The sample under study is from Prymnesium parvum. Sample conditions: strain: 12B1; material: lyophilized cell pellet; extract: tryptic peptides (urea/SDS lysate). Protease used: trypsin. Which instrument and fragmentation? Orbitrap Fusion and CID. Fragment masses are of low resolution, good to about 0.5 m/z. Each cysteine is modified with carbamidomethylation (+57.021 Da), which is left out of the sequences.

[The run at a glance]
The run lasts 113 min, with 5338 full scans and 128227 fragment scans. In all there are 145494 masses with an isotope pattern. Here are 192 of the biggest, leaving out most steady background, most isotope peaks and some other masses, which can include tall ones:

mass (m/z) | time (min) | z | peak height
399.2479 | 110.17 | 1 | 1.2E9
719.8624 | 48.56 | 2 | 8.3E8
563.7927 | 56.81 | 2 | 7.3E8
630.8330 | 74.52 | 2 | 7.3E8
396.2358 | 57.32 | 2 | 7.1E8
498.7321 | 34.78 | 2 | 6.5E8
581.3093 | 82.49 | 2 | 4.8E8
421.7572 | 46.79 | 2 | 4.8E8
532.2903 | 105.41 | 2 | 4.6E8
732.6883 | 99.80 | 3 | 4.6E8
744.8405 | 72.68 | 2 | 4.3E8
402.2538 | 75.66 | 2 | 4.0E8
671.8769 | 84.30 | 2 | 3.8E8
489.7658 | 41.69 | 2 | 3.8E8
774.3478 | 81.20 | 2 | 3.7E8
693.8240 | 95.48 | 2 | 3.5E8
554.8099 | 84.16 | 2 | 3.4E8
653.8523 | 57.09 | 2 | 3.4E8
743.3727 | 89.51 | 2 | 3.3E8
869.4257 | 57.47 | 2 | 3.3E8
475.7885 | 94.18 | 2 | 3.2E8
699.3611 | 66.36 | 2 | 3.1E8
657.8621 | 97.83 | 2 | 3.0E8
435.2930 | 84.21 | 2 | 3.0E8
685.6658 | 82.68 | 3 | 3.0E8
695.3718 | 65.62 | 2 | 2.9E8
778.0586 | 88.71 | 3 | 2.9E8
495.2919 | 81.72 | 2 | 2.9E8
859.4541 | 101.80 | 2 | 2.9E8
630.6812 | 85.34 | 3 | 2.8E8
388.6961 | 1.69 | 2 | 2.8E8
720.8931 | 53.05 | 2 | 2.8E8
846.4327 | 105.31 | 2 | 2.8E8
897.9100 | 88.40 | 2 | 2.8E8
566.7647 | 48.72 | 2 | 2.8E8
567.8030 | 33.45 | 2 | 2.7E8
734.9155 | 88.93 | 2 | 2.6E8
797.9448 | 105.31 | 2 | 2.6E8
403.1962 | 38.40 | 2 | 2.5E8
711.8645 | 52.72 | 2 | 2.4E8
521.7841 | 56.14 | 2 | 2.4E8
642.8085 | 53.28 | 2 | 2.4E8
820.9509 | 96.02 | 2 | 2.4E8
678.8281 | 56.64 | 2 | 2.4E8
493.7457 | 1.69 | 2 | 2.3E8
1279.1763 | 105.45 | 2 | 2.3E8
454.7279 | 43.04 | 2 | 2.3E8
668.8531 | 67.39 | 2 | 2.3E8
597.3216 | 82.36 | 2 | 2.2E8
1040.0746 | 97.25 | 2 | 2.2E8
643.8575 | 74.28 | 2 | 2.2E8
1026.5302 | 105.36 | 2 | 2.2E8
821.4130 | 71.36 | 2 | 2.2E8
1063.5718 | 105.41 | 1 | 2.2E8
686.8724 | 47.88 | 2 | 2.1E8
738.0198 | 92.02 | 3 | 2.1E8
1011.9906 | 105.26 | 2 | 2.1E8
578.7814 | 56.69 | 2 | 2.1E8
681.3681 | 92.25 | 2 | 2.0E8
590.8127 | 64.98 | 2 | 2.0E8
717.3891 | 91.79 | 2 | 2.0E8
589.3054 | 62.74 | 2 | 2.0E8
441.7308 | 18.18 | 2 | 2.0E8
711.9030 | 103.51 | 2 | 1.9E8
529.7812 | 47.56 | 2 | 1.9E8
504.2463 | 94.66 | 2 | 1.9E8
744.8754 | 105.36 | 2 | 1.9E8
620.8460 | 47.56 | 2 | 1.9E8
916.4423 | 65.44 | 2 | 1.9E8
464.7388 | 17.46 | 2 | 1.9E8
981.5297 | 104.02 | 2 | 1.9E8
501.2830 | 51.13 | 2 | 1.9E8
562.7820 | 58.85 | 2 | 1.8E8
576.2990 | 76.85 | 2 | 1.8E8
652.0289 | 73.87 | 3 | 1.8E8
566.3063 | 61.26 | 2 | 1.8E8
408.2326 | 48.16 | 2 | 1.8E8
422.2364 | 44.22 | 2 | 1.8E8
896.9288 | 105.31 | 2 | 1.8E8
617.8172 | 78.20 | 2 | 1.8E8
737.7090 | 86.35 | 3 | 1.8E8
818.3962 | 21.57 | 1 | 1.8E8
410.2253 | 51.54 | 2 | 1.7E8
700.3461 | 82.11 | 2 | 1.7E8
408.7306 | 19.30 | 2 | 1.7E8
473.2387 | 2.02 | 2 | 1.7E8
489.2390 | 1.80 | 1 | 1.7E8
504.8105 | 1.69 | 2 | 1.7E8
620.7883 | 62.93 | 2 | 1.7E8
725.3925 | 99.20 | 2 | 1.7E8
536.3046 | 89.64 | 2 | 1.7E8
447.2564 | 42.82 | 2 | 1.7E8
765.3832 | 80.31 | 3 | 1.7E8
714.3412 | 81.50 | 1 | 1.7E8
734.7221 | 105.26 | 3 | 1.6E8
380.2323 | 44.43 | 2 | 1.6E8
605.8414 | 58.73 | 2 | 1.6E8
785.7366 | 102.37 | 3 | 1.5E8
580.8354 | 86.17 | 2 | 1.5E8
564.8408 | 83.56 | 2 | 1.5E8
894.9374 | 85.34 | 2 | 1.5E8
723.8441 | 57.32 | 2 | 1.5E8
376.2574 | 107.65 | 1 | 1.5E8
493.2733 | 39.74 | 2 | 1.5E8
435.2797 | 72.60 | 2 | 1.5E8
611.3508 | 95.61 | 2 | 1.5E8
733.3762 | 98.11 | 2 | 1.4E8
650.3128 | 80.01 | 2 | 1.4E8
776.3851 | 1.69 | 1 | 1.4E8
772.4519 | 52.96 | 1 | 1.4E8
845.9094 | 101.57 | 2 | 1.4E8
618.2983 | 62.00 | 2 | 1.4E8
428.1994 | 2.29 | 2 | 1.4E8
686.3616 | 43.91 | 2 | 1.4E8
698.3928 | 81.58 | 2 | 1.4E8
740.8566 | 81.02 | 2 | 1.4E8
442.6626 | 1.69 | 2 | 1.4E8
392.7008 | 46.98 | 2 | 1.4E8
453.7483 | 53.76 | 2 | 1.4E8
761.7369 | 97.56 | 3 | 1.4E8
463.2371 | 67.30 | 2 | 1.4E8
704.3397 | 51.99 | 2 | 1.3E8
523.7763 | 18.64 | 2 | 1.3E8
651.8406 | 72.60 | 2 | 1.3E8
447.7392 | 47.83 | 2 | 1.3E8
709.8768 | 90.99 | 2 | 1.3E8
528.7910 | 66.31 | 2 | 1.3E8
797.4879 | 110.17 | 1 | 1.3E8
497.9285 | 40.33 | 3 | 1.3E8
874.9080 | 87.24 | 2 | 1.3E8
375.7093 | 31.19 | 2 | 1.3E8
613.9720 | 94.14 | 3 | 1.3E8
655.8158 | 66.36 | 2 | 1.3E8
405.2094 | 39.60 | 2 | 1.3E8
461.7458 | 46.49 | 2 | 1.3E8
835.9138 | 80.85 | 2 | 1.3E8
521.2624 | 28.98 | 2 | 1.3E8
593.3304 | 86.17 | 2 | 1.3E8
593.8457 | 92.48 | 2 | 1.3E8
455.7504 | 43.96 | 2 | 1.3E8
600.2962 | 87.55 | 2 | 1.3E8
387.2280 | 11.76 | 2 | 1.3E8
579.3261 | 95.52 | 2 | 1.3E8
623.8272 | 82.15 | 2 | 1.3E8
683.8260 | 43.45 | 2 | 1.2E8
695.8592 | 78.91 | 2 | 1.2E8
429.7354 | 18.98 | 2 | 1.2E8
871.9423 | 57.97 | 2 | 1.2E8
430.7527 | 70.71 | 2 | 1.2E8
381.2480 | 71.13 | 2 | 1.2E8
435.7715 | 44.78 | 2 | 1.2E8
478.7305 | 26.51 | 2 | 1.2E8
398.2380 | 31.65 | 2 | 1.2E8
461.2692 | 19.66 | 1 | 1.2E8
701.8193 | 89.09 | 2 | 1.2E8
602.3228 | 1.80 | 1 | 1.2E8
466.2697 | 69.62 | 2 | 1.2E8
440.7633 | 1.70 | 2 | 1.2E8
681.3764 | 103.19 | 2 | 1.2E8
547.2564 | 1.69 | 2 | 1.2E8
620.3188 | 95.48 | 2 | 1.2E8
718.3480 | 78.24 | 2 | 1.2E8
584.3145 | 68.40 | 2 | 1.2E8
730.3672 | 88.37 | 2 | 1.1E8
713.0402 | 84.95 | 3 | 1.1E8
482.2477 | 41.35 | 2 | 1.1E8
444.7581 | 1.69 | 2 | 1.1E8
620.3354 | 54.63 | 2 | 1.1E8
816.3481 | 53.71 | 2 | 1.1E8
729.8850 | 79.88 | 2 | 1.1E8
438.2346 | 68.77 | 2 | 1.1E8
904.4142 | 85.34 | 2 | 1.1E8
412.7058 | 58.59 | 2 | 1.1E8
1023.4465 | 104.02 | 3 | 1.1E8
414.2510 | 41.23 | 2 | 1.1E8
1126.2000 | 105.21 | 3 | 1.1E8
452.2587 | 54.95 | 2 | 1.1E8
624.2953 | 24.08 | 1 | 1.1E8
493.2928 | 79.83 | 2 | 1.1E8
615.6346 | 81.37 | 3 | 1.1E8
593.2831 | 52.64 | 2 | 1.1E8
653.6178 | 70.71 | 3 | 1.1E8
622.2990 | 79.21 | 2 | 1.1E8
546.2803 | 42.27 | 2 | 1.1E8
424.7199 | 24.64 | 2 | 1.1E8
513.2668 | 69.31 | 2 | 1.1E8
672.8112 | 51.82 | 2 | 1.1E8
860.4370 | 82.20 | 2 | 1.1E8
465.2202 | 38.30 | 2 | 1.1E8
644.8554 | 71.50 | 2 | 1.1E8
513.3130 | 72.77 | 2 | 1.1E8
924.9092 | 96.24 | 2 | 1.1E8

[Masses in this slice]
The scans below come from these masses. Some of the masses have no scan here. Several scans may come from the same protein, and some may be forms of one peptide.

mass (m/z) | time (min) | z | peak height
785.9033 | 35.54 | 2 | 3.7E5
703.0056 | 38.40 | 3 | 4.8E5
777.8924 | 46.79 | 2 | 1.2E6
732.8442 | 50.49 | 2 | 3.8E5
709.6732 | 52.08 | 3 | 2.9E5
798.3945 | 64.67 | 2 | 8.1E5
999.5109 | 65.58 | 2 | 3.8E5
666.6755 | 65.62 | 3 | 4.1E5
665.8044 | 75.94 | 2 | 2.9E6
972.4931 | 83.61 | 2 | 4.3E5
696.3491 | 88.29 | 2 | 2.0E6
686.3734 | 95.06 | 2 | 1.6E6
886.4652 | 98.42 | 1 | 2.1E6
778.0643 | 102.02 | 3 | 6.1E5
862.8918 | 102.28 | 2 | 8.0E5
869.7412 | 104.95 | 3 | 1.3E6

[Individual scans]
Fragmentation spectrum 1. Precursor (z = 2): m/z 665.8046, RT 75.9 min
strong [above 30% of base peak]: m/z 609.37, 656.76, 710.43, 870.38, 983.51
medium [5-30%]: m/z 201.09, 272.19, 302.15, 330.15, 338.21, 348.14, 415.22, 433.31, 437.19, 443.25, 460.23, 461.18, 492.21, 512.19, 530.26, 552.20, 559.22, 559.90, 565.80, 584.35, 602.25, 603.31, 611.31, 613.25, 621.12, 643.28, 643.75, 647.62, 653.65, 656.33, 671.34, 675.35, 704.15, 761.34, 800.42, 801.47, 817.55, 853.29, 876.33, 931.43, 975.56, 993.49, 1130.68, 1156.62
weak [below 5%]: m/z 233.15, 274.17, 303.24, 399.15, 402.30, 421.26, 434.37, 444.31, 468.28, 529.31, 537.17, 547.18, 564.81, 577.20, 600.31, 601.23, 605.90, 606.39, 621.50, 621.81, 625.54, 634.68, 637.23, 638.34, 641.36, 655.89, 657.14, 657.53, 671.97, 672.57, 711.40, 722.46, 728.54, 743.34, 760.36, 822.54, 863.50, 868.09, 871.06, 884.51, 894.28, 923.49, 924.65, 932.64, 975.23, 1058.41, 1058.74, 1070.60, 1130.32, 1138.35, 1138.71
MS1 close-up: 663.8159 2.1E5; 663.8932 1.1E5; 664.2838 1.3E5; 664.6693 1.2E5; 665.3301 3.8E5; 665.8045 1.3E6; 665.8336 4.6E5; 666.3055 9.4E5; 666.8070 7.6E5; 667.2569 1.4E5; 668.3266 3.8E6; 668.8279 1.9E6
Assignments:
201.09,b2
330.15,b3-H2O
338.21,y2
348.14,b3
433.31,a4
437.19,y3
443.25,b4-H2O
444.31,b4-H2O isotope
461.18,b4
552.20,y4
565.80,y9++
609.37,y5
656.76,parent-H2O++
710.43,y6
711.40,y6 isotope
722.46,b6
761.34,b7-H2O
870.38,y7
876.33,b8-H2O
894.28,b8
983.51,y8
993.49,b9
1130.68,y9
1156.62,b10
Peptide call: EAFLCTGDVYR (very strong, 99%)
Protein: phenylalanine--tRNA ligase (AB1Y20_018735, A0AB34JSA5)

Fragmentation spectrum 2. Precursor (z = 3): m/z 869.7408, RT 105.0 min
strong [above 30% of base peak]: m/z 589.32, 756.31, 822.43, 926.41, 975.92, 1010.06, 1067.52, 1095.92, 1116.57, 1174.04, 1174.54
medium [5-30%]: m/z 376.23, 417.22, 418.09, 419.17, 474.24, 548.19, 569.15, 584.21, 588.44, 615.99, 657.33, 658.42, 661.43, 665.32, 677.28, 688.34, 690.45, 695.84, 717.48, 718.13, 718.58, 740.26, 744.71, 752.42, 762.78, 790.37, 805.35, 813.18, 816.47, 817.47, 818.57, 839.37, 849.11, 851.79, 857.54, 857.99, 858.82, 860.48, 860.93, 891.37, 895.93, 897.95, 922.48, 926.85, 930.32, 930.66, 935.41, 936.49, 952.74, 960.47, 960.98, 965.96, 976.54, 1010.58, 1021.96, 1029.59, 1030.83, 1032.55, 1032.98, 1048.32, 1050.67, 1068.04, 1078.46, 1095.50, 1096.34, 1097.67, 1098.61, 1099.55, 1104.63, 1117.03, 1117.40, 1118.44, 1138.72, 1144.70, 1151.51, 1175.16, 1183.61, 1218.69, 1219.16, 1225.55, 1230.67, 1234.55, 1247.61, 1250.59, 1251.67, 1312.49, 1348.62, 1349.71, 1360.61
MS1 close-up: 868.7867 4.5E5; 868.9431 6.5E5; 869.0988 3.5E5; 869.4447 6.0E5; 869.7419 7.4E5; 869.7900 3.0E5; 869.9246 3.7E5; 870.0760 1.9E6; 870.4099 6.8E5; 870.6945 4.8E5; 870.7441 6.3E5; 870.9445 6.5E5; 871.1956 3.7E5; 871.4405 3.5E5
Assignments:
376.23,b3
548.19,y5
657.33,b6
658.42,b6 isotope
677.28,y6
695.84,y11++
756.31,b7
790.37,y7
805.35,y13++
816.47,b15++
897.95,y15++
926.41,y16++
965.96,b17++
975.92,y17++
976.54,y8
1032.55,y18++
1068.04,y19++
1116.57,y20++
1151.51,b21++
1174.04,y21++
1234.55,y10
1247.61,y22++
Peptide call: LFDPALVGGEMSREEWLESPGCK (very strong, 99%)
Protein: phenylalanine--tRNA ligase (AB1Y20_018735, A0AB34JSA5)

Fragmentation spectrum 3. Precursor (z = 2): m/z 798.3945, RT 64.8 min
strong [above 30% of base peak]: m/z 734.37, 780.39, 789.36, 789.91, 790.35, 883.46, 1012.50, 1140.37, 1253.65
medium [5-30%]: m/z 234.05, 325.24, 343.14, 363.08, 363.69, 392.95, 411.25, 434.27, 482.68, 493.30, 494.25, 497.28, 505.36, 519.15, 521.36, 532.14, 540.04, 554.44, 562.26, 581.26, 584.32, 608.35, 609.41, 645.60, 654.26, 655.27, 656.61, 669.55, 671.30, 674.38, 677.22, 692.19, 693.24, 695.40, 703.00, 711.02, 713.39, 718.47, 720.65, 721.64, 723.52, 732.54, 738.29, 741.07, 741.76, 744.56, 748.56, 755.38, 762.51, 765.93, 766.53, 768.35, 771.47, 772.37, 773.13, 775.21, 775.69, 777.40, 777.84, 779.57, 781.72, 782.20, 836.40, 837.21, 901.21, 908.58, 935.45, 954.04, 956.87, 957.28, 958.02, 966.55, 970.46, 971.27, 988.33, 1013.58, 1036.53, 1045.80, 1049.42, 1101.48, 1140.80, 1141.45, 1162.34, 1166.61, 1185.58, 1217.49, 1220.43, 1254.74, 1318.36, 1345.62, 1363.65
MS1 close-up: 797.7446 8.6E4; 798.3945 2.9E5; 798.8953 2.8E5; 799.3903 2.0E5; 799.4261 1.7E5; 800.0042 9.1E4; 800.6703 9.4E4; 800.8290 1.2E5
Assignments:
234.05,y2
325.24,b3-H2O
343.14,b3
434.27,y4
521.36,y5
584.32,b5
608.35,y6
609.41,y6 isotope
695.40,b6-H2O
713.39,b6
755.38,y7
789.36,parent-H2O++
883.46,y8
1012.50,y9
1013.58,y9 isotope
1140.37,y10
1253.65,y11
1254.74,y11 isotope
1345.62,b12-NH3
1363.65,y12-H2O
Peptide call: LTQLQEQFSSAESK (very strong, 99%)
Protein: Formin-like protein (AB1Y20_001360, A0AB34KBH9)

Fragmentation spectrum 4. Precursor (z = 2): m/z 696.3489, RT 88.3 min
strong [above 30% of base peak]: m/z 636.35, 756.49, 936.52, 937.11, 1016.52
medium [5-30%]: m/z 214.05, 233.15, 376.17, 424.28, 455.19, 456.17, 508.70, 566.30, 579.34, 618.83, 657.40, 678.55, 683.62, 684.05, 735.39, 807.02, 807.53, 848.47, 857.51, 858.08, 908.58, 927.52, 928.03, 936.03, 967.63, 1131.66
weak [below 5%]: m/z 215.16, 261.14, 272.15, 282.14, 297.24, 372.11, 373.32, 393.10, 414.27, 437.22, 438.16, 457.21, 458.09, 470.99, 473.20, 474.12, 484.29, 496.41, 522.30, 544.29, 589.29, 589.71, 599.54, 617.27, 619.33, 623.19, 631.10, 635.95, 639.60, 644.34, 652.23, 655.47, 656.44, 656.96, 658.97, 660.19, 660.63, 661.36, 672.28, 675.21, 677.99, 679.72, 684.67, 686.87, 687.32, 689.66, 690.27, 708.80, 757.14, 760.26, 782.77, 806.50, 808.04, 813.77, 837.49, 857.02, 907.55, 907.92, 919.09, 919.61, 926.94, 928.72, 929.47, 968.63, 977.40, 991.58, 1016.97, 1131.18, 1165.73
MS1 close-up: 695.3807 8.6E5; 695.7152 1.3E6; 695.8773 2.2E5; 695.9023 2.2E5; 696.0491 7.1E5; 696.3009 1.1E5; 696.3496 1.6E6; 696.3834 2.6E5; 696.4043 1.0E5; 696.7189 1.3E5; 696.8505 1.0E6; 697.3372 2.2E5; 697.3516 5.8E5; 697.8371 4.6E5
Compared with scan 2, this peptide measures about 1215.52 Da lighter. Shared peaks include that scan's b6 and b7. Shifted by that mass, divided by the ion's charge: scan 2's y20++ to 508.70 (y10++ here), y21++ to 566.30 (y11++ here).
Assignments:
233.15,a2
261.14,b2
376.17,b3 or y3-NH3
455.19,b4-H2O
473.20,b4
508.70,y10++
522.30,y4
544.29,b5
566.30,y11++
579.34,y5
619.33,y6-NH3
636.35,y6
657.40,b6
735.39,y7
756.49,b7
848.47,y8
1016.52,y10
1131.66,y11
Peptide call: LFDPALVGGEMSR (very strong, 99%)
Protein: phenylalanine--tRNA ligase (AB1Y20_018735, A0AB34JSA5)

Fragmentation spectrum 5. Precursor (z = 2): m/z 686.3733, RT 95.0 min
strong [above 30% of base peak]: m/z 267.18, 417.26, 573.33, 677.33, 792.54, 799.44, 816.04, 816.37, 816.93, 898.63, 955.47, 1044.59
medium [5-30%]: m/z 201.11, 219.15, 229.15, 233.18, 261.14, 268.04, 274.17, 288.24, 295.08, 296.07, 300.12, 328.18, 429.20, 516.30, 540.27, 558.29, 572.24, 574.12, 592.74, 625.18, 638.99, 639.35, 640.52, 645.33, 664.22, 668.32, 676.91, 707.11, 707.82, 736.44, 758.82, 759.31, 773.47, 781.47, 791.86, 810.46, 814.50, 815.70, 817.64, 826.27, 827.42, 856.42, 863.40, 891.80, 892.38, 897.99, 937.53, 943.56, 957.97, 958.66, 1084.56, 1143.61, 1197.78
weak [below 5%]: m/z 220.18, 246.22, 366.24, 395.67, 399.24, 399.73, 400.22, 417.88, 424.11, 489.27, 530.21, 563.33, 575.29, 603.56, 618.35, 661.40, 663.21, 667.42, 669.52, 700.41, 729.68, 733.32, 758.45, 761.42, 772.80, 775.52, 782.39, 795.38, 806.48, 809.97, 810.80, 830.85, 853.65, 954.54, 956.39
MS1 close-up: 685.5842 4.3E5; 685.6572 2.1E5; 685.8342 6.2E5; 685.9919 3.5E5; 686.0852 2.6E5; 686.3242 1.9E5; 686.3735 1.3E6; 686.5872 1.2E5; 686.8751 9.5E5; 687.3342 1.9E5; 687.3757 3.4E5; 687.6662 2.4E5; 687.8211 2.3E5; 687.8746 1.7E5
Assignments:
201.11,a2
229.15,b2
288.24,y2
300.12,a3
328.18,b3
417.26,y3
429.20,b4
516.30,y4
530.21,a5
540.27,b5-H2O
558.29,b5
572.24,y10++
573.33,y5
668.32,b6-H2O
677.33,parent-H2O++
781.47,b7-H2O
799.44,b7
814.50,y7
815.70,y7 isotope
856.42,b8
937.53,b9-H2O
943.56,y8
955.47,b9
956.39,b9 isotope
1044.59,y9
1084.56,b10
1143.61,y10
1197.78,b11
Peptide call: DLVTEQLGVELR (very strong, 99%)
Protein: phenylalanine--tRNA ligase (AB1Y20_018735, A0AB34JSA5)

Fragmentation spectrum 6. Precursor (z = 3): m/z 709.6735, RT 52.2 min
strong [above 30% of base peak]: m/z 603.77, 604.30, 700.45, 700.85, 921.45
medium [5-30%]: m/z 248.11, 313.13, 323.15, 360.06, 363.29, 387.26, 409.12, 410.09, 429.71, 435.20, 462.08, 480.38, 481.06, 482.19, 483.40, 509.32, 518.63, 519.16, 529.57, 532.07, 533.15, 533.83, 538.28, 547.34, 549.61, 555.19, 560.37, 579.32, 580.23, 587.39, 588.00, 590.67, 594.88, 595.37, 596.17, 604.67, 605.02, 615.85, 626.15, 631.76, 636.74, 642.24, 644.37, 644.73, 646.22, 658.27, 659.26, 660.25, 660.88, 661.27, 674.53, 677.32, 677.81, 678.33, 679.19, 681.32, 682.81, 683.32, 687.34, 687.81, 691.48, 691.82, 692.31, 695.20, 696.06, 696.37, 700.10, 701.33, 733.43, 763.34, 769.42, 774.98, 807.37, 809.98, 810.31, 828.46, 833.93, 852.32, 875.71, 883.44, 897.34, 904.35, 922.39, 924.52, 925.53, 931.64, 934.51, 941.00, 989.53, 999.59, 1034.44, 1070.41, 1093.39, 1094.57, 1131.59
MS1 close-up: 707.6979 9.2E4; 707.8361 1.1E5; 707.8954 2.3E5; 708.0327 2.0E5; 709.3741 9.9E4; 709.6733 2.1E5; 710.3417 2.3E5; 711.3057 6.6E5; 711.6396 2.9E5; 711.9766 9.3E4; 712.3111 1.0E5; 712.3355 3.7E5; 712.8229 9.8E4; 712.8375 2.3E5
Assignments:
248.11,y2
363.29,y3
462.08,y4
538.28,b11-H2O++
547.34,b11++
594.88,b12-H2O++
604.30,b12++
615.85,y11++
644.37,y12++
660.88,b13++
687.81,y13++
692.31,y6
807.37,y7
897.34,b9
904.35,y8-NH3
921.45,y8
922.39,y8 isotope
1034.44,y9
Peptide call: TTLNHADSGPVINDTEVDTK (very strong, 99%)
Protein: Formin-like protein (AB1Y20_001360, A0AB34KBH9)

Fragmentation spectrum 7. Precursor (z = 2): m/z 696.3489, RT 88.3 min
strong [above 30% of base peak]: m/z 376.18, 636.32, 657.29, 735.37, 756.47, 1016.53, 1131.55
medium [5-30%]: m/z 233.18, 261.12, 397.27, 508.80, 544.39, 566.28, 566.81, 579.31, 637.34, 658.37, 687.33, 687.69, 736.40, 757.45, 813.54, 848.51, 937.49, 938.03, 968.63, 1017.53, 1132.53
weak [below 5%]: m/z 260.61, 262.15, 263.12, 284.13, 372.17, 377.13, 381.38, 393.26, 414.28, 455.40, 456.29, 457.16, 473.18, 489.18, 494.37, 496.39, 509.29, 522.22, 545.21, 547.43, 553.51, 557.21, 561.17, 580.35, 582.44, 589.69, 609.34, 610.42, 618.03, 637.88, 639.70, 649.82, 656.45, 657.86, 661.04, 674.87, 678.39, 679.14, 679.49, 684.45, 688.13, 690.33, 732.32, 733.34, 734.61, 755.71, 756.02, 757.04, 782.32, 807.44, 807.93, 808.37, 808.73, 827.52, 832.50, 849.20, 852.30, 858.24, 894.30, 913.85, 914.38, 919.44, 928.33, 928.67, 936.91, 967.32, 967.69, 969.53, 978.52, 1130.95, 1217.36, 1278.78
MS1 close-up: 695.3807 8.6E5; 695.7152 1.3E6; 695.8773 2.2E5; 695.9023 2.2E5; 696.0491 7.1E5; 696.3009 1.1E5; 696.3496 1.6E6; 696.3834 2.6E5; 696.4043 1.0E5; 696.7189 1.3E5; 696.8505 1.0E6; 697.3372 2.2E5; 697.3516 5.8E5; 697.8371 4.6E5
Same precursor as scan 4 and at about the same time. The peaks in common include that scan's y5, y6, y7, y8, y10, y10++, y11 and y11++.
Assignments:
233.18,a2
261.12,b2
262.15,y2
376.18,b3
377.13,b3 isotope
393.26,y3
455.40,b4-H2O
473.18,b4
508.80,y10++
544.39,b5
545.21,b5 isotope
566.28,y11++
579.31,y5
580.35,y5 isotope
636.32,y6
637.34,y6 isotope
657.29,b6
687.69,parent-H2O++
735.37,y7
736.40,y7 isotope
756.47,b7
813.54,b8
848.51,y8
919.44,y9
1016.53,y10
1017.53,y10 isotope
1131.55,y11
1132.53,y11 isotope
Peptide call: LFDPALVGGEMSR (very strong, 99%)
Protein: phenylalanine--tRNA ligase (AB1Y20_018735, A0AB34JSA5)

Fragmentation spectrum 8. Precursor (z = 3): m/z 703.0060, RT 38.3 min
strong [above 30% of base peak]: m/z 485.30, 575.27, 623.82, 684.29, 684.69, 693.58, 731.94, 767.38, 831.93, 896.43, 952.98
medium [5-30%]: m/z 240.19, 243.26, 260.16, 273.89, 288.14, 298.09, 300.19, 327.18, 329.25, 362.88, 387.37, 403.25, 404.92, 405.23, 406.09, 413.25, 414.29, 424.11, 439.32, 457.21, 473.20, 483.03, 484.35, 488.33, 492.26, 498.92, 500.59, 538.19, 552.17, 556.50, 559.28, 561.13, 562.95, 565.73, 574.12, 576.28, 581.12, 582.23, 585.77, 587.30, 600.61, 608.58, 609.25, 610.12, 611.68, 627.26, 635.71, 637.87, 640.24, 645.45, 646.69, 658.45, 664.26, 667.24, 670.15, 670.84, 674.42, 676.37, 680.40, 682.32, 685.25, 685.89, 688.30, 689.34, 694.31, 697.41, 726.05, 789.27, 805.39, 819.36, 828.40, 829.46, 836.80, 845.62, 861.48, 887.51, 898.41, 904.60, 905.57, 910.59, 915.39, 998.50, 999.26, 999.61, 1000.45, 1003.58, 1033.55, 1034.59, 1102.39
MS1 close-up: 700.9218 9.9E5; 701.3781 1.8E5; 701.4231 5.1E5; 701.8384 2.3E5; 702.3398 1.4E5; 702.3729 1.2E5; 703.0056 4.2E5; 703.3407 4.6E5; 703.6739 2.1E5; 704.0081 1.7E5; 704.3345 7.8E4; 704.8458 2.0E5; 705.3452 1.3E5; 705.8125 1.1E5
Assignments:
298.09,b3-H2O
574.12,y5 or b5
575.27,y12++
623.82,y13++
682.32,b14++
688.30,y14++
731.94,y15++
767.38,y16++ or b16++
831.93,y17++
887.51,y18-H2O++
896.43,y18++
952.98,y19++
1003.58,y20++
1102.39,b11
Peptide call: TTLEEASEPSGSSSAVSRPSK (very strong, 99%)
Protein: RING-type E3 ubiquitin transferase (AB1Y20_001788, A0AB34KCD7)

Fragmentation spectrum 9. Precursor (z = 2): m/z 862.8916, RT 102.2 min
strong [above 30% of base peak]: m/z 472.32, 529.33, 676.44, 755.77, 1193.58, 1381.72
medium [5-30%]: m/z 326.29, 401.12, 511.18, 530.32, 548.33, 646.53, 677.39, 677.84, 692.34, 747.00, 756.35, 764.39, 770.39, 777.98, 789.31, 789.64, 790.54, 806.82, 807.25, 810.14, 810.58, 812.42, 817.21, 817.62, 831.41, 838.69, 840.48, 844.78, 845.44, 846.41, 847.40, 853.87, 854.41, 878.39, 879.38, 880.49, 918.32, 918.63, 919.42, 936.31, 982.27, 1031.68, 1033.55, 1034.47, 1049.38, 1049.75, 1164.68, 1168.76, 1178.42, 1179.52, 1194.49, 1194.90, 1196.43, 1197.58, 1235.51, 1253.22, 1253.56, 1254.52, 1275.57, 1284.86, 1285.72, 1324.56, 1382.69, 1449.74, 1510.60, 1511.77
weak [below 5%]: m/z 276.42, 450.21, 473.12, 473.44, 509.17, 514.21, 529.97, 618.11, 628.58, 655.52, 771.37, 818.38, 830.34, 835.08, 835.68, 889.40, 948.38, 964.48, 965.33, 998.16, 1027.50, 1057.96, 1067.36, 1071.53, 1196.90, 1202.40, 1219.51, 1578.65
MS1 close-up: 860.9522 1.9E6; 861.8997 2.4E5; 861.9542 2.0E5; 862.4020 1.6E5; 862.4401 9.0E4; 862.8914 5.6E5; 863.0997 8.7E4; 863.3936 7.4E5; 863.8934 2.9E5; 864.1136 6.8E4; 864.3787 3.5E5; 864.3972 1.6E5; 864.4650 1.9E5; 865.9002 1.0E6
Assignments:
326.29,b3-H2O
401.12,b4
472.32,y4
473.12,y4 isotope
514.21,b5-H2O
529.33,y5
676.44,y6
677.39,y6 isotope
692.34,b6
747.00,y13-H2O++
755.77,y13++
789.31,b7-H2O
789.64,y7
807.25,b7
812.42,y14++
853.87,parent-H2O++
918.32,b8-H2O
918.63,y8
936.31,b8
1033.55,y9
1034.47,y9 isotope
1049.38,b9
1178.42,b10-H2O
1179.52,b10-H2O isotope
1193.58,y10
1194.49,y10 isotope
1196.43,b10
1235.51,b11-H2O
1253.56,b11
1254.52,b11 isotope
1324.56,y11
1381.72,y12
1382.69,y12 isotope
1449.74,b13
1510.60,y13
1578.65,b14
Peptide call: TLEGMCDELFGPVEK (very strong, 99%)
Protein: phenylalanine--tRNA ligase (AB1Y20_018735, A0AB34JSA5)

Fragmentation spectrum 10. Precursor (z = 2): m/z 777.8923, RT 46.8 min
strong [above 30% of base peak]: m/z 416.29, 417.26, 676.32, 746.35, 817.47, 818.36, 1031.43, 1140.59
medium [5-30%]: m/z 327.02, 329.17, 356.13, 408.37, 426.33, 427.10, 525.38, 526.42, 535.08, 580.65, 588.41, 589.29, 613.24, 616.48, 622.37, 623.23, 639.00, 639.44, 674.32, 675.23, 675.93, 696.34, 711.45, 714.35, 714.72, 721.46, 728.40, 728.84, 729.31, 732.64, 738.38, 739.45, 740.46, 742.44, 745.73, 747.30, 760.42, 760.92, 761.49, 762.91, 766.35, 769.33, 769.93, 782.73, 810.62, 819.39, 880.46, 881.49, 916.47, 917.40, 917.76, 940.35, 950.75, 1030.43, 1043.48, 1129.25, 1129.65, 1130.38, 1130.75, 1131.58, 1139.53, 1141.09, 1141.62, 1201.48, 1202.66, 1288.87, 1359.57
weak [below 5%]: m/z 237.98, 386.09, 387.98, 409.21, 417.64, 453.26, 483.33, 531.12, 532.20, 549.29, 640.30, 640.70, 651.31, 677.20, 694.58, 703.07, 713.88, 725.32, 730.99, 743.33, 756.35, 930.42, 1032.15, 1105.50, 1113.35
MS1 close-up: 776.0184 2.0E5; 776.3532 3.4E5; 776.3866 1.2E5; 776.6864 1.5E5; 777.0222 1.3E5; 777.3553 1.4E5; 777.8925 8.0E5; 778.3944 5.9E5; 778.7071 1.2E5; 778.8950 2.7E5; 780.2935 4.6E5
Assignments:
408.37,b5-H2O
416.29,y4
417.26,y4 isotope
426.33,b5
525.38,b6
526.42,b6 isotope
531.12,y5
588.41,y6
622.37,b7-NH3
639.44,b7
640.30,b7 isotope
675.23,y7
721.46,b8-NH3
729.31,y8-NH3
738.38,b8
746.35,y8
747.30,y8 isotope
817.47,y9
880.46,b10
916.47,y10
1030.43,y11
1129.65,y12
1139.53,b13
Peptide call: VPASAVNVAASGDPSGR (very strong, 99%)
Protein: Formin-like protein (AB1Y20_001360, A0AB34KBH9)

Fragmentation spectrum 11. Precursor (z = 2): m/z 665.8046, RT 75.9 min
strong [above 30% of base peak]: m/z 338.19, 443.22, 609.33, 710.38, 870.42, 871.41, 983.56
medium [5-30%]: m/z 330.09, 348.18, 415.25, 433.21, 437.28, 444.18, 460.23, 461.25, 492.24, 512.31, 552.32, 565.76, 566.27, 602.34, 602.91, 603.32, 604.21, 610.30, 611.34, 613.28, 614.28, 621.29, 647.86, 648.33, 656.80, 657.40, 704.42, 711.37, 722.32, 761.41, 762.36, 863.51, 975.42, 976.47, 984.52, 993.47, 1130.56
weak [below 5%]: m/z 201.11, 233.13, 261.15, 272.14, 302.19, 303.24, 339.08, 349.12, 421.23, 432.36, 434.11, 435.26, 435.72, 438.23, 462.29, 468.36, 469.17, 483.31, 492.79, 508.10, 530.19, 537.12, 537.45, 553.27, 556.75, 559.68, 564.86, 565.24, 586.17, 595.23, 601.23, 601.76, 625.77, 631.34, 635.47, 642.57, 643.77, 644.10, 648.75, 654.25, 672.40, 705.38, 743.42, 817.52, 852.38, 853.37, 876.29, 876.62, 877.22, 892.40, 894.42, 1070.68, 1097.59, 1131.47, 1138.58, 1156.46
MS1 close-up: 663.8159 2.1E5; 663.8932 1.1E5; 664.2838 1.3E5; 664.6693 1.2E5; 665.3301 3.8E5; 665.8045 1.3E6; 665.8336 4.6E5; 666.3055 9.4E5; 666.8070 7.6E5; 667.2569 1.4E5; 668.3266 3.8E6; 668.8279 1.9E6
The same precursor as scan 1 and at about the same time. Recurring here: scan 1's y3, y4, y5, y6, y7, y8, y9 and y9++.
Assignments:
201.11,b2
330.09,b3-H2O
338.19,y2
348.18,b3
433.21,a4
437.28,y3
438.23,y3 isotope
443.22,b4-H2O
444.18,b4-H2O isotope
461.25,b4
462.29,b4 isotope
492.24,y8++
552.32,y4
553.27,y4 isotope
565.76,y9++
603.32,b5-H2O
604.21,b5-H2O isotope
609.33,y5
610.30,y5 isotope
621.29,b5
656.80,parent-H2O++
704.42,b6-H2O
705.38,b6-H2O isotope
710.38,y6
711.37,y6 isotope
722.32,b6
761.41,b7-H2O
762.36,b7-H2O isotope
852.38,y7-H2O
853.37,y7-NH3
870.42,y7
871.41,y7 isotope
876.29,b8-H2O
894.42,b8
975.42,b9-H2O
976.47,b9-H2O isotope
983.56,y8
984.52,y8 isotope
993.47,b9
1130.56,y9
1131.47,y9 isotope
1138.58,b10-H2O
1156.46,b10
Peptide call: EAFLCTGDVYR (very strong, 99%)
Protein: phenylalanine--tRNA ligase (AB1Y20_018735, A0AB34JSA5)

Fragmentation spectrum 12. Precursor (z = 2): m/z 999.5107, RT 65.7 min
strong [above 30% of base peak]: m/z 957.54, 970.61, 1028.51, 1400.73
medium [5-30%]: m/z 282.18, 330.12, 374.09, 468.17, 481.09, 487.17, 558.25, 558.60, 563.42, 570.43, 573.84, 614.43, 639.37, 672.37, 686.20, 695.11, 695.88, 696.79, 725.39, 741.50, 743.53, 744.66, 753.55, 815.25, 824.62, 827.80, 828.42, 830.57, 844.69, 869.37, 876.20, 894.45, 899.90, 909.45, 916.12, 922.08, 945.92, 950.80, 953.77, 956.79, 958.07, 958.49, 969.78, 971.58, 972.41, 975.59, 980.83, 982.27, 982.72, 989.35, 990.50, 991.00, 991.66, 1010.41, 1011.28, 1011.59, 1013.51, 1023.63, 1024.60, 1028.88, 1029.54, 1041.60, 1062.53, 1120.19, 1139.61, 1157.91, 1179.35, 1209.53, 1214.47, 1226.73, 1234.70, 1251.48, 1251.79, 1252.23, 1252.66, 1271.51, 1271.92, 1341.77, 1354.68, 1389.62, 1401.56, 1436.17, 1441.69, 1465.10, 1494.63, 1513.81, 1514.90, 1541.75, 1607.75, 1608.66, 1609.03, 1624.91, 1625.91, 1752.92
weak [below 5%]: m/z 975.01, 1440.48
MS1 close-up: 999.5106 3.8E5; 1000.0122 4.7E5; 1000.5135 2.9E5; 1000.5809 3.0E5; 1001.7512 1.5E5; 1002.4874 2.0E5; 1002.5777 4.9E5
Assignments:
282.18,b3-NH3
374.09,y3
468.17,b5-NH3
487.17,y4
558.25,y5
686.20,y6
824.62,b9-NH3
899.90,y18++
957.54,y9
970.61,b10
971.58,b10 isotope
990.50,parent-H2O++
1023.63,b11-H2O
1028.51,y10
1041.60,b11
1139.61,y11-H2O
1271.51,y13
1400.73,y14
1401.56,y14 isotope
1494.63,b16-NH3
1513.81,y15
1607.75,b17-NH3
1624.91,b17
1625.91,b17 isotope
Peptide call: QAVSVIEGGEAPSSQAIAQR (very strong, 99%)
Protein: Formin-like protein (AB1Y20_001360, A0AB34KBH9)

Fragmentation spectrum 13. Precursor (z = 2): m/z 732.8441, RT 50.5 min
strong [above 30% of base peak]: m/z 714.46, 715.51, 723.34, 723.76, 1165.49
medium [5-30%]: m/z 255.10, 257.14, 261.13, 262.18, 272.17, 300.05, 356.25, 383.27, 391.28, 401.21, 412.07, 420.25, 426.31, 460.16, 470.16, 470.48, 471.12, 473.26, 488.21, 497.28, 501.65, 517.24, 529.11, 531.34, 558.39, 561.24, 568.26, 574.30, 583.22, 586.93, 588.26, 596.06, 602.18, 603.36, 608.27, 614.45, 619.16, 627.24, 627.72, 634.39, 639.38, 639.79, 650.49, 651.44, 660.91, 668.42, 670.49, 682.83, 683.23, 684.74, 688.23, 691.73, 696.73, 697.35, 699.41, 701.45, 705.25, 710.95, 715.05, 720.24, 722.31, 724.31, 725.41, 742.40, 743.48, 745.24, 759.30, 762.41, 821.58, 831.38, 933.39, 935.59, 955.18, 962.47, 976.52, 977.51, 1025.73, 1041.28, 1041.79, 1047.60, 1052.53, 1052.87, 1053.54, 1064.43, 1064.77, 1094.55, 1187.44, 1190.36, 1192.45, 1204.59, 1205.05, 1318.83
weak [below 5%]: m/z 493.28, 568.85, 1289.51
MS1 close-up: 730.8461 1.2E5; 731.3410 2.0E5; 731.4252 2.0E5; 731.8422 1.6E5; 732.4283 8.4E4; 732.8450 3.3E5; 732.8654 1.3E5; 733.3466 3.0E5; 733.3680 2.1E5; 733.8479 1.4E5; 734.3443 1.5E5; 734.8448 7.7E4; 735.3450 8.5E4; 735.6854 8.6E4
Assignments:
257.14,y2-H2O
272.17,a2
300.05,b2
383.27,b3-H2O
401.21,b3
470.16,b4-H2O
488.21,b4
517.24,y5
583.22,y11++
688.23,b6-H2O
723.76,parent-H2O++
742.40,y7-NH3
759.30,y7
977.51,y9
1064.43,y10
1165.49,y11
1190.36,b11
Peptide call: WLTSSMNQGGQQK (very strong, 99%)
Protein: GST N-terminal domain-containing protein (AB1Y20_012529, A0AB34IIS0)

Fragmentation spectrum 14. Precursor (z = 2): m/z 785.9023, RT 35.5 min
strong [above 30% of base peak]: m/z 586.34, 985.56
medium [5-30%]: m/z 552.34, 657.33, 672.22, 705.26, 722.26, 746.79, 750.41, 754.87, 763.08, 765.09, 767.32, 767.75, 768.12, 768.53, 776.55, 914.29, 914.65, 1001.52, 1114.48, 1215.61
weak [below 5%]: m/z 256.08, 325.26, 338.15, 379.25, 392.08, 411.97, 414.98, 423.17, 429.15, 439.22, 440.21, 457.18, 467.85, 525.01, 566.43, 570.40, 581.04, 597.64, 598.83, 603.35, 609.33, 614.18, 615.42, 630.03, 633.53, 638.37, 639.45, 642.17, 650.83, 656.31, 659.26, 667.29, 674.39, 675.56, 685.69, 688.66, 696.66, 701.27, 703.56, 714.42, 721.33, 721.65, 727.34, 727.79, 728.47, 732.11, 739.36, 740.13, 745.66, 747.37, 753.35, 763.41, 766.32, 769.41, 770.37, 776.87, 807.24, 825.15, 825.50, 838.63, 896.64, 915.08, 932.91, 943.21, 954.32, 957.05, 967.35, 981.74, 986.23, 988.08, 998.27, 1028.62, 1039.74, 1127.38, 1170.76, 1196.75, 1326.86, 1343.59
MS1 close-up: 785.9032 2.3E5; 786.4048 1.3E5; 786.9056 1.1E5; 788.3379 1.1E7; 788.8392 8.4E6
Assignments:
338.15,b3-H2O
392.08,y4
429.15,a4
439.22,b4-H2O
457.18,b4
552.34,b5-H2O
570.40,b5
586.34,y6
657.33,y7 or b6
728.47,y8
767.32,y9-H2O
914.29,y10 or b9
985.56,b10
1001.52,y11
1114.48,y12
1215.61,y13
1343.59,y14
Peptide call: VQQTISEGAAPPGSTK (very strong, 99%)
Protein: Formin-like protein (AB1Y20_001360, A0AB34KBH9)

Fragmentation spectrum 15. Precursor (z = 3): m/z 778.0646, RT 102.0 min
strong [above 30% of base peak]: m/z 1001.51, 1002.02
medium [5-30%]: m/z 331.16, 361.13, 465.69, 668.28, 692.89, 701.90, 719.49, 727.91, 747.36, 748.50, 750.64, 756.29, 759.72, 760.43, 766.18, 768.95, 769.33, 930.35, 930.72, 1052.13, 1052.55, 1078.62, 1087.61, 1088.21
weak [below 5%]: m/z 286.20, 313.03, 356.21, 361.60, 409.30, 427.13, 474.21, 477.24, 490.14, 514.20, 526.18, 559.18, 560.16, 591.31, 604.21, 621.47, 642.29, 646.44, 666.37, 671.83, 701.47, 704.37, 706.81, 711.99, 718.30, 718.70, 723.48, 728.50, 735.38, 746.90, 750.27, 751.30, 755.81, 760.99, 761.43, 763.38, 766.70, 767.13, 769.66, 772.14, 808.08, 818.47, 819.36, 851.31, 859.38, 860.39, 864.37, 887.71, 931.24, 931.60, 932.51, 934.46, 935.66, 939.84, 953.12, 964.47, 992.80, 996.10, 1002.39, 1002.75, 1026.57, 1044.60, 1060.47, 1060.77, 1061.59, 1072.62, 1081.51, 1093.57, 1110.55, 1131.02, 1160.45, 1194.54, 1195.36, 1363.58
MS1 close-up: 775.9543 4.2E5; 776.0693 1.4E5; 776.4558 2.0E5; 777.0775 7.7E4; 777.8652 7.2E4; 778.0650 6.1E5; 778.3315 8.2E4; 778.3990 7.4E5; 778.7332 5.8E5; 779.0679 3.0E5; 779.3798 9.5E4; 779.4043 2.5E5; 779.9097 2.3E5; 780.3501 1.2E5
Assignments:
331.16,b4
361.13,y3
465.69,y8++
490.14,y4
591.31,b6
704.37,b7
718.30,y6
719.49,y19-H2O+++
818.47,b8
930.35,y8
1001.51,y17++
1044.60,b10
1052.13,y18++
1087.61,y19++
1160.45,y10
Peptide call: ASATPYINLLKDDPDVEELTK (very strong, 99%)
Protein: Formin-like protein (AB1Y20_001360, A0AB34KBH9)

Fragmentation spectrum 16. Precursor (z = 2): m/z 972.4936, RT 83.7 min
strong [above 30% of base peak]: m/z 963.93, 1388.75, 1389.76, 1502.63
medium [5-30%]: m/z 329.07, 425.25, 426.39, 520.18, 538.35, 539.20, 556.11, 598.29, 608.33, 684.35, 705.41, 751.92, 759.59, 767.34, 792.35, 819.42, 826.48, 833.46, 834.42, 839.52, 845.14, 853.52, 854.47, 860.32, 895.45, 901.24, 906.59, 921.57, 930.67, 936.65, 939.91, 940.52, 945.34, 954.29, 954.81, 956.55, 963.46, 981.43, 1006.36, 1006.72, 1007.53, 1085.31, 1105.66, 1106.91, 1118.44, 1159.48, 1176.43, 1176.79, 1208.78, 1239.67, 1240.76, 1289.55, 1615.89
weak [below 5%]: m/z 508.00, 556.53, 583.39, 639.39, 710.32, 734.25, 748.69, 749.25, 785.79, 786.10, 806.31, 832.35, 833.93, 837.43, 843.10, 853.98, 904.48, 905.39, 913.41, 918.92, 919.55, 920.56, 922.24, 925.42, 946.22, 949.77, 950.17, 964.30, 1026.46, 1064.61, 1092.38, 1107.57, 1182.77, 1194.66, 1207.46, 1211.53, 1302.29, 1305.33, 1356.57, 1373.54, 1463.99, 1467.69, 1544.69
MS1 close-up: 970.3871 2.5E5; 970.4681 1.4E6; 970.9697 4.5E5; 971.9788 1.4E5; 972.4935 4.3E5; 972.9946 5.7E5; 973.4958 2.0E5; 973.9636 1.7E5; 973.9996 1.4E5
Assignments:
329.07,b3
425.25,b4-NH3
538.35,b5-H2O
705.41,y6
792.35,y7
839.52,b8
920.56,b9-H2O
921.57,b9-NH3
963.93,parent-H2O++
1006.72,y9
1105.66,y10
1176.79,y11
1239.67,b12
1240.76,b12 isotope
1388.75,y13
1389.76,y13 isotope
1502.63,y14
1615.89,y15
Peptide call: QSILNPDAVTLSSEQVDK (very strong, 99%)
Protein: Formin-like protein (AB1Y20_001360, A0AB34KBH9)

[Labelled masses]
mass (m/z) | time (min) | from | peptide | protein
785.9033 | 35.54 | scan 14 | VQQTISEGAAPPGSTK | Formin-like protein (A0AB34KBH9)
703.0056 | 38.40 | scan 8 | TTLEEASEPSGSSSAVSRPSK | RING-type E3 ubiquitin transferase (A0AB34KCD7)
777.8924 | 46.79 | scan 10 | VPASAVNVAASGDPSGR | Formin-like protein (A0AB34KBH9)
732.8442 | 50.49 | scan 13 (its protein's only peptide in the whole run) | WLTSSMNQGGQQK | GST N-terminal domain-containing protein (A0AB34IIS0) (rests on one peptide)
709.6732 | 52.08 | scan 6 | TTLNHADSGPVINDTEVDTK | Formin-like protein (A0AB34KBH9)
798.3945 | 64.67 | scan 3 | LTQLQEQFSSAESK | Formin-like protein (A0AB34KBH9)
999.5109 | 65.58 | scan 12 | QAVSVIEGGEAPSSQAIAQR | Formin-like protein (A0AB34KBH9)
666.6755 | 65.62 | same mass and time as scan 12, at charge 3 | QAVSVIEGGEAPSSQAIAQR | Formin-like protein (A0AB34KBH9)
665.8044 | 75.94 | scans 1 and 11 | EAFLCTGDVYR | phenylalanine--tRNA ligase (A0AB34JSA5)
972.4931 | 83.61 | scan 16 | QSILNPDAVTLSSEQVDK | Formin-like protein (A0AB34KBH9)
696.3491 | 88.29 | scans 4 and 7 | LFDPALVGGEMSR | phenylalanine--tRNA ligase (A0AB34JSA5)
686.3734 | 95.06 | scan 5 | DLVTEQLGVELR | phenylalanine--tRNA ligase (A0AB34JSA5)
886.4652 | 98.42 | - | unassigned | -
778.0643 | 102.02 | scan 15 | ASATPYINLLKDDPDVEELTK | Formin-like protein (A0AB34KBH9)
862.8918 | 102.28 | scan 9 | TLEGMCDELFGPVEK | phenylalanine--tRNA ligase (A0AB34JSA5)
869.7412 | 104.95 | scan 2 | LFDPALVGGEMSREEWLESPGCK | phenylalanine--tRNA ligase (A0AB34JSA5)

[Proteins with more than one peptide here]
- Scans 1, 2, 4, 5, 7, 9 and 11: 5 peptides of phenylalanine--tRNA ligase (AB1Y20_018735, A0AB34JSA5). These scans cover residues 178-188, 208-230, 239-253 and 427-438 of its 438 residues.
- Scans 3, 6, 10, 12, 14, 15 and 16: 7 peptides of Formin-like protein (AB1Y20_001360, A0AB34KBH9). These scans cover residues 129-145, 191-210, 257-277, 575-610, 929-946 and 1153-1166 of its 1326 residues.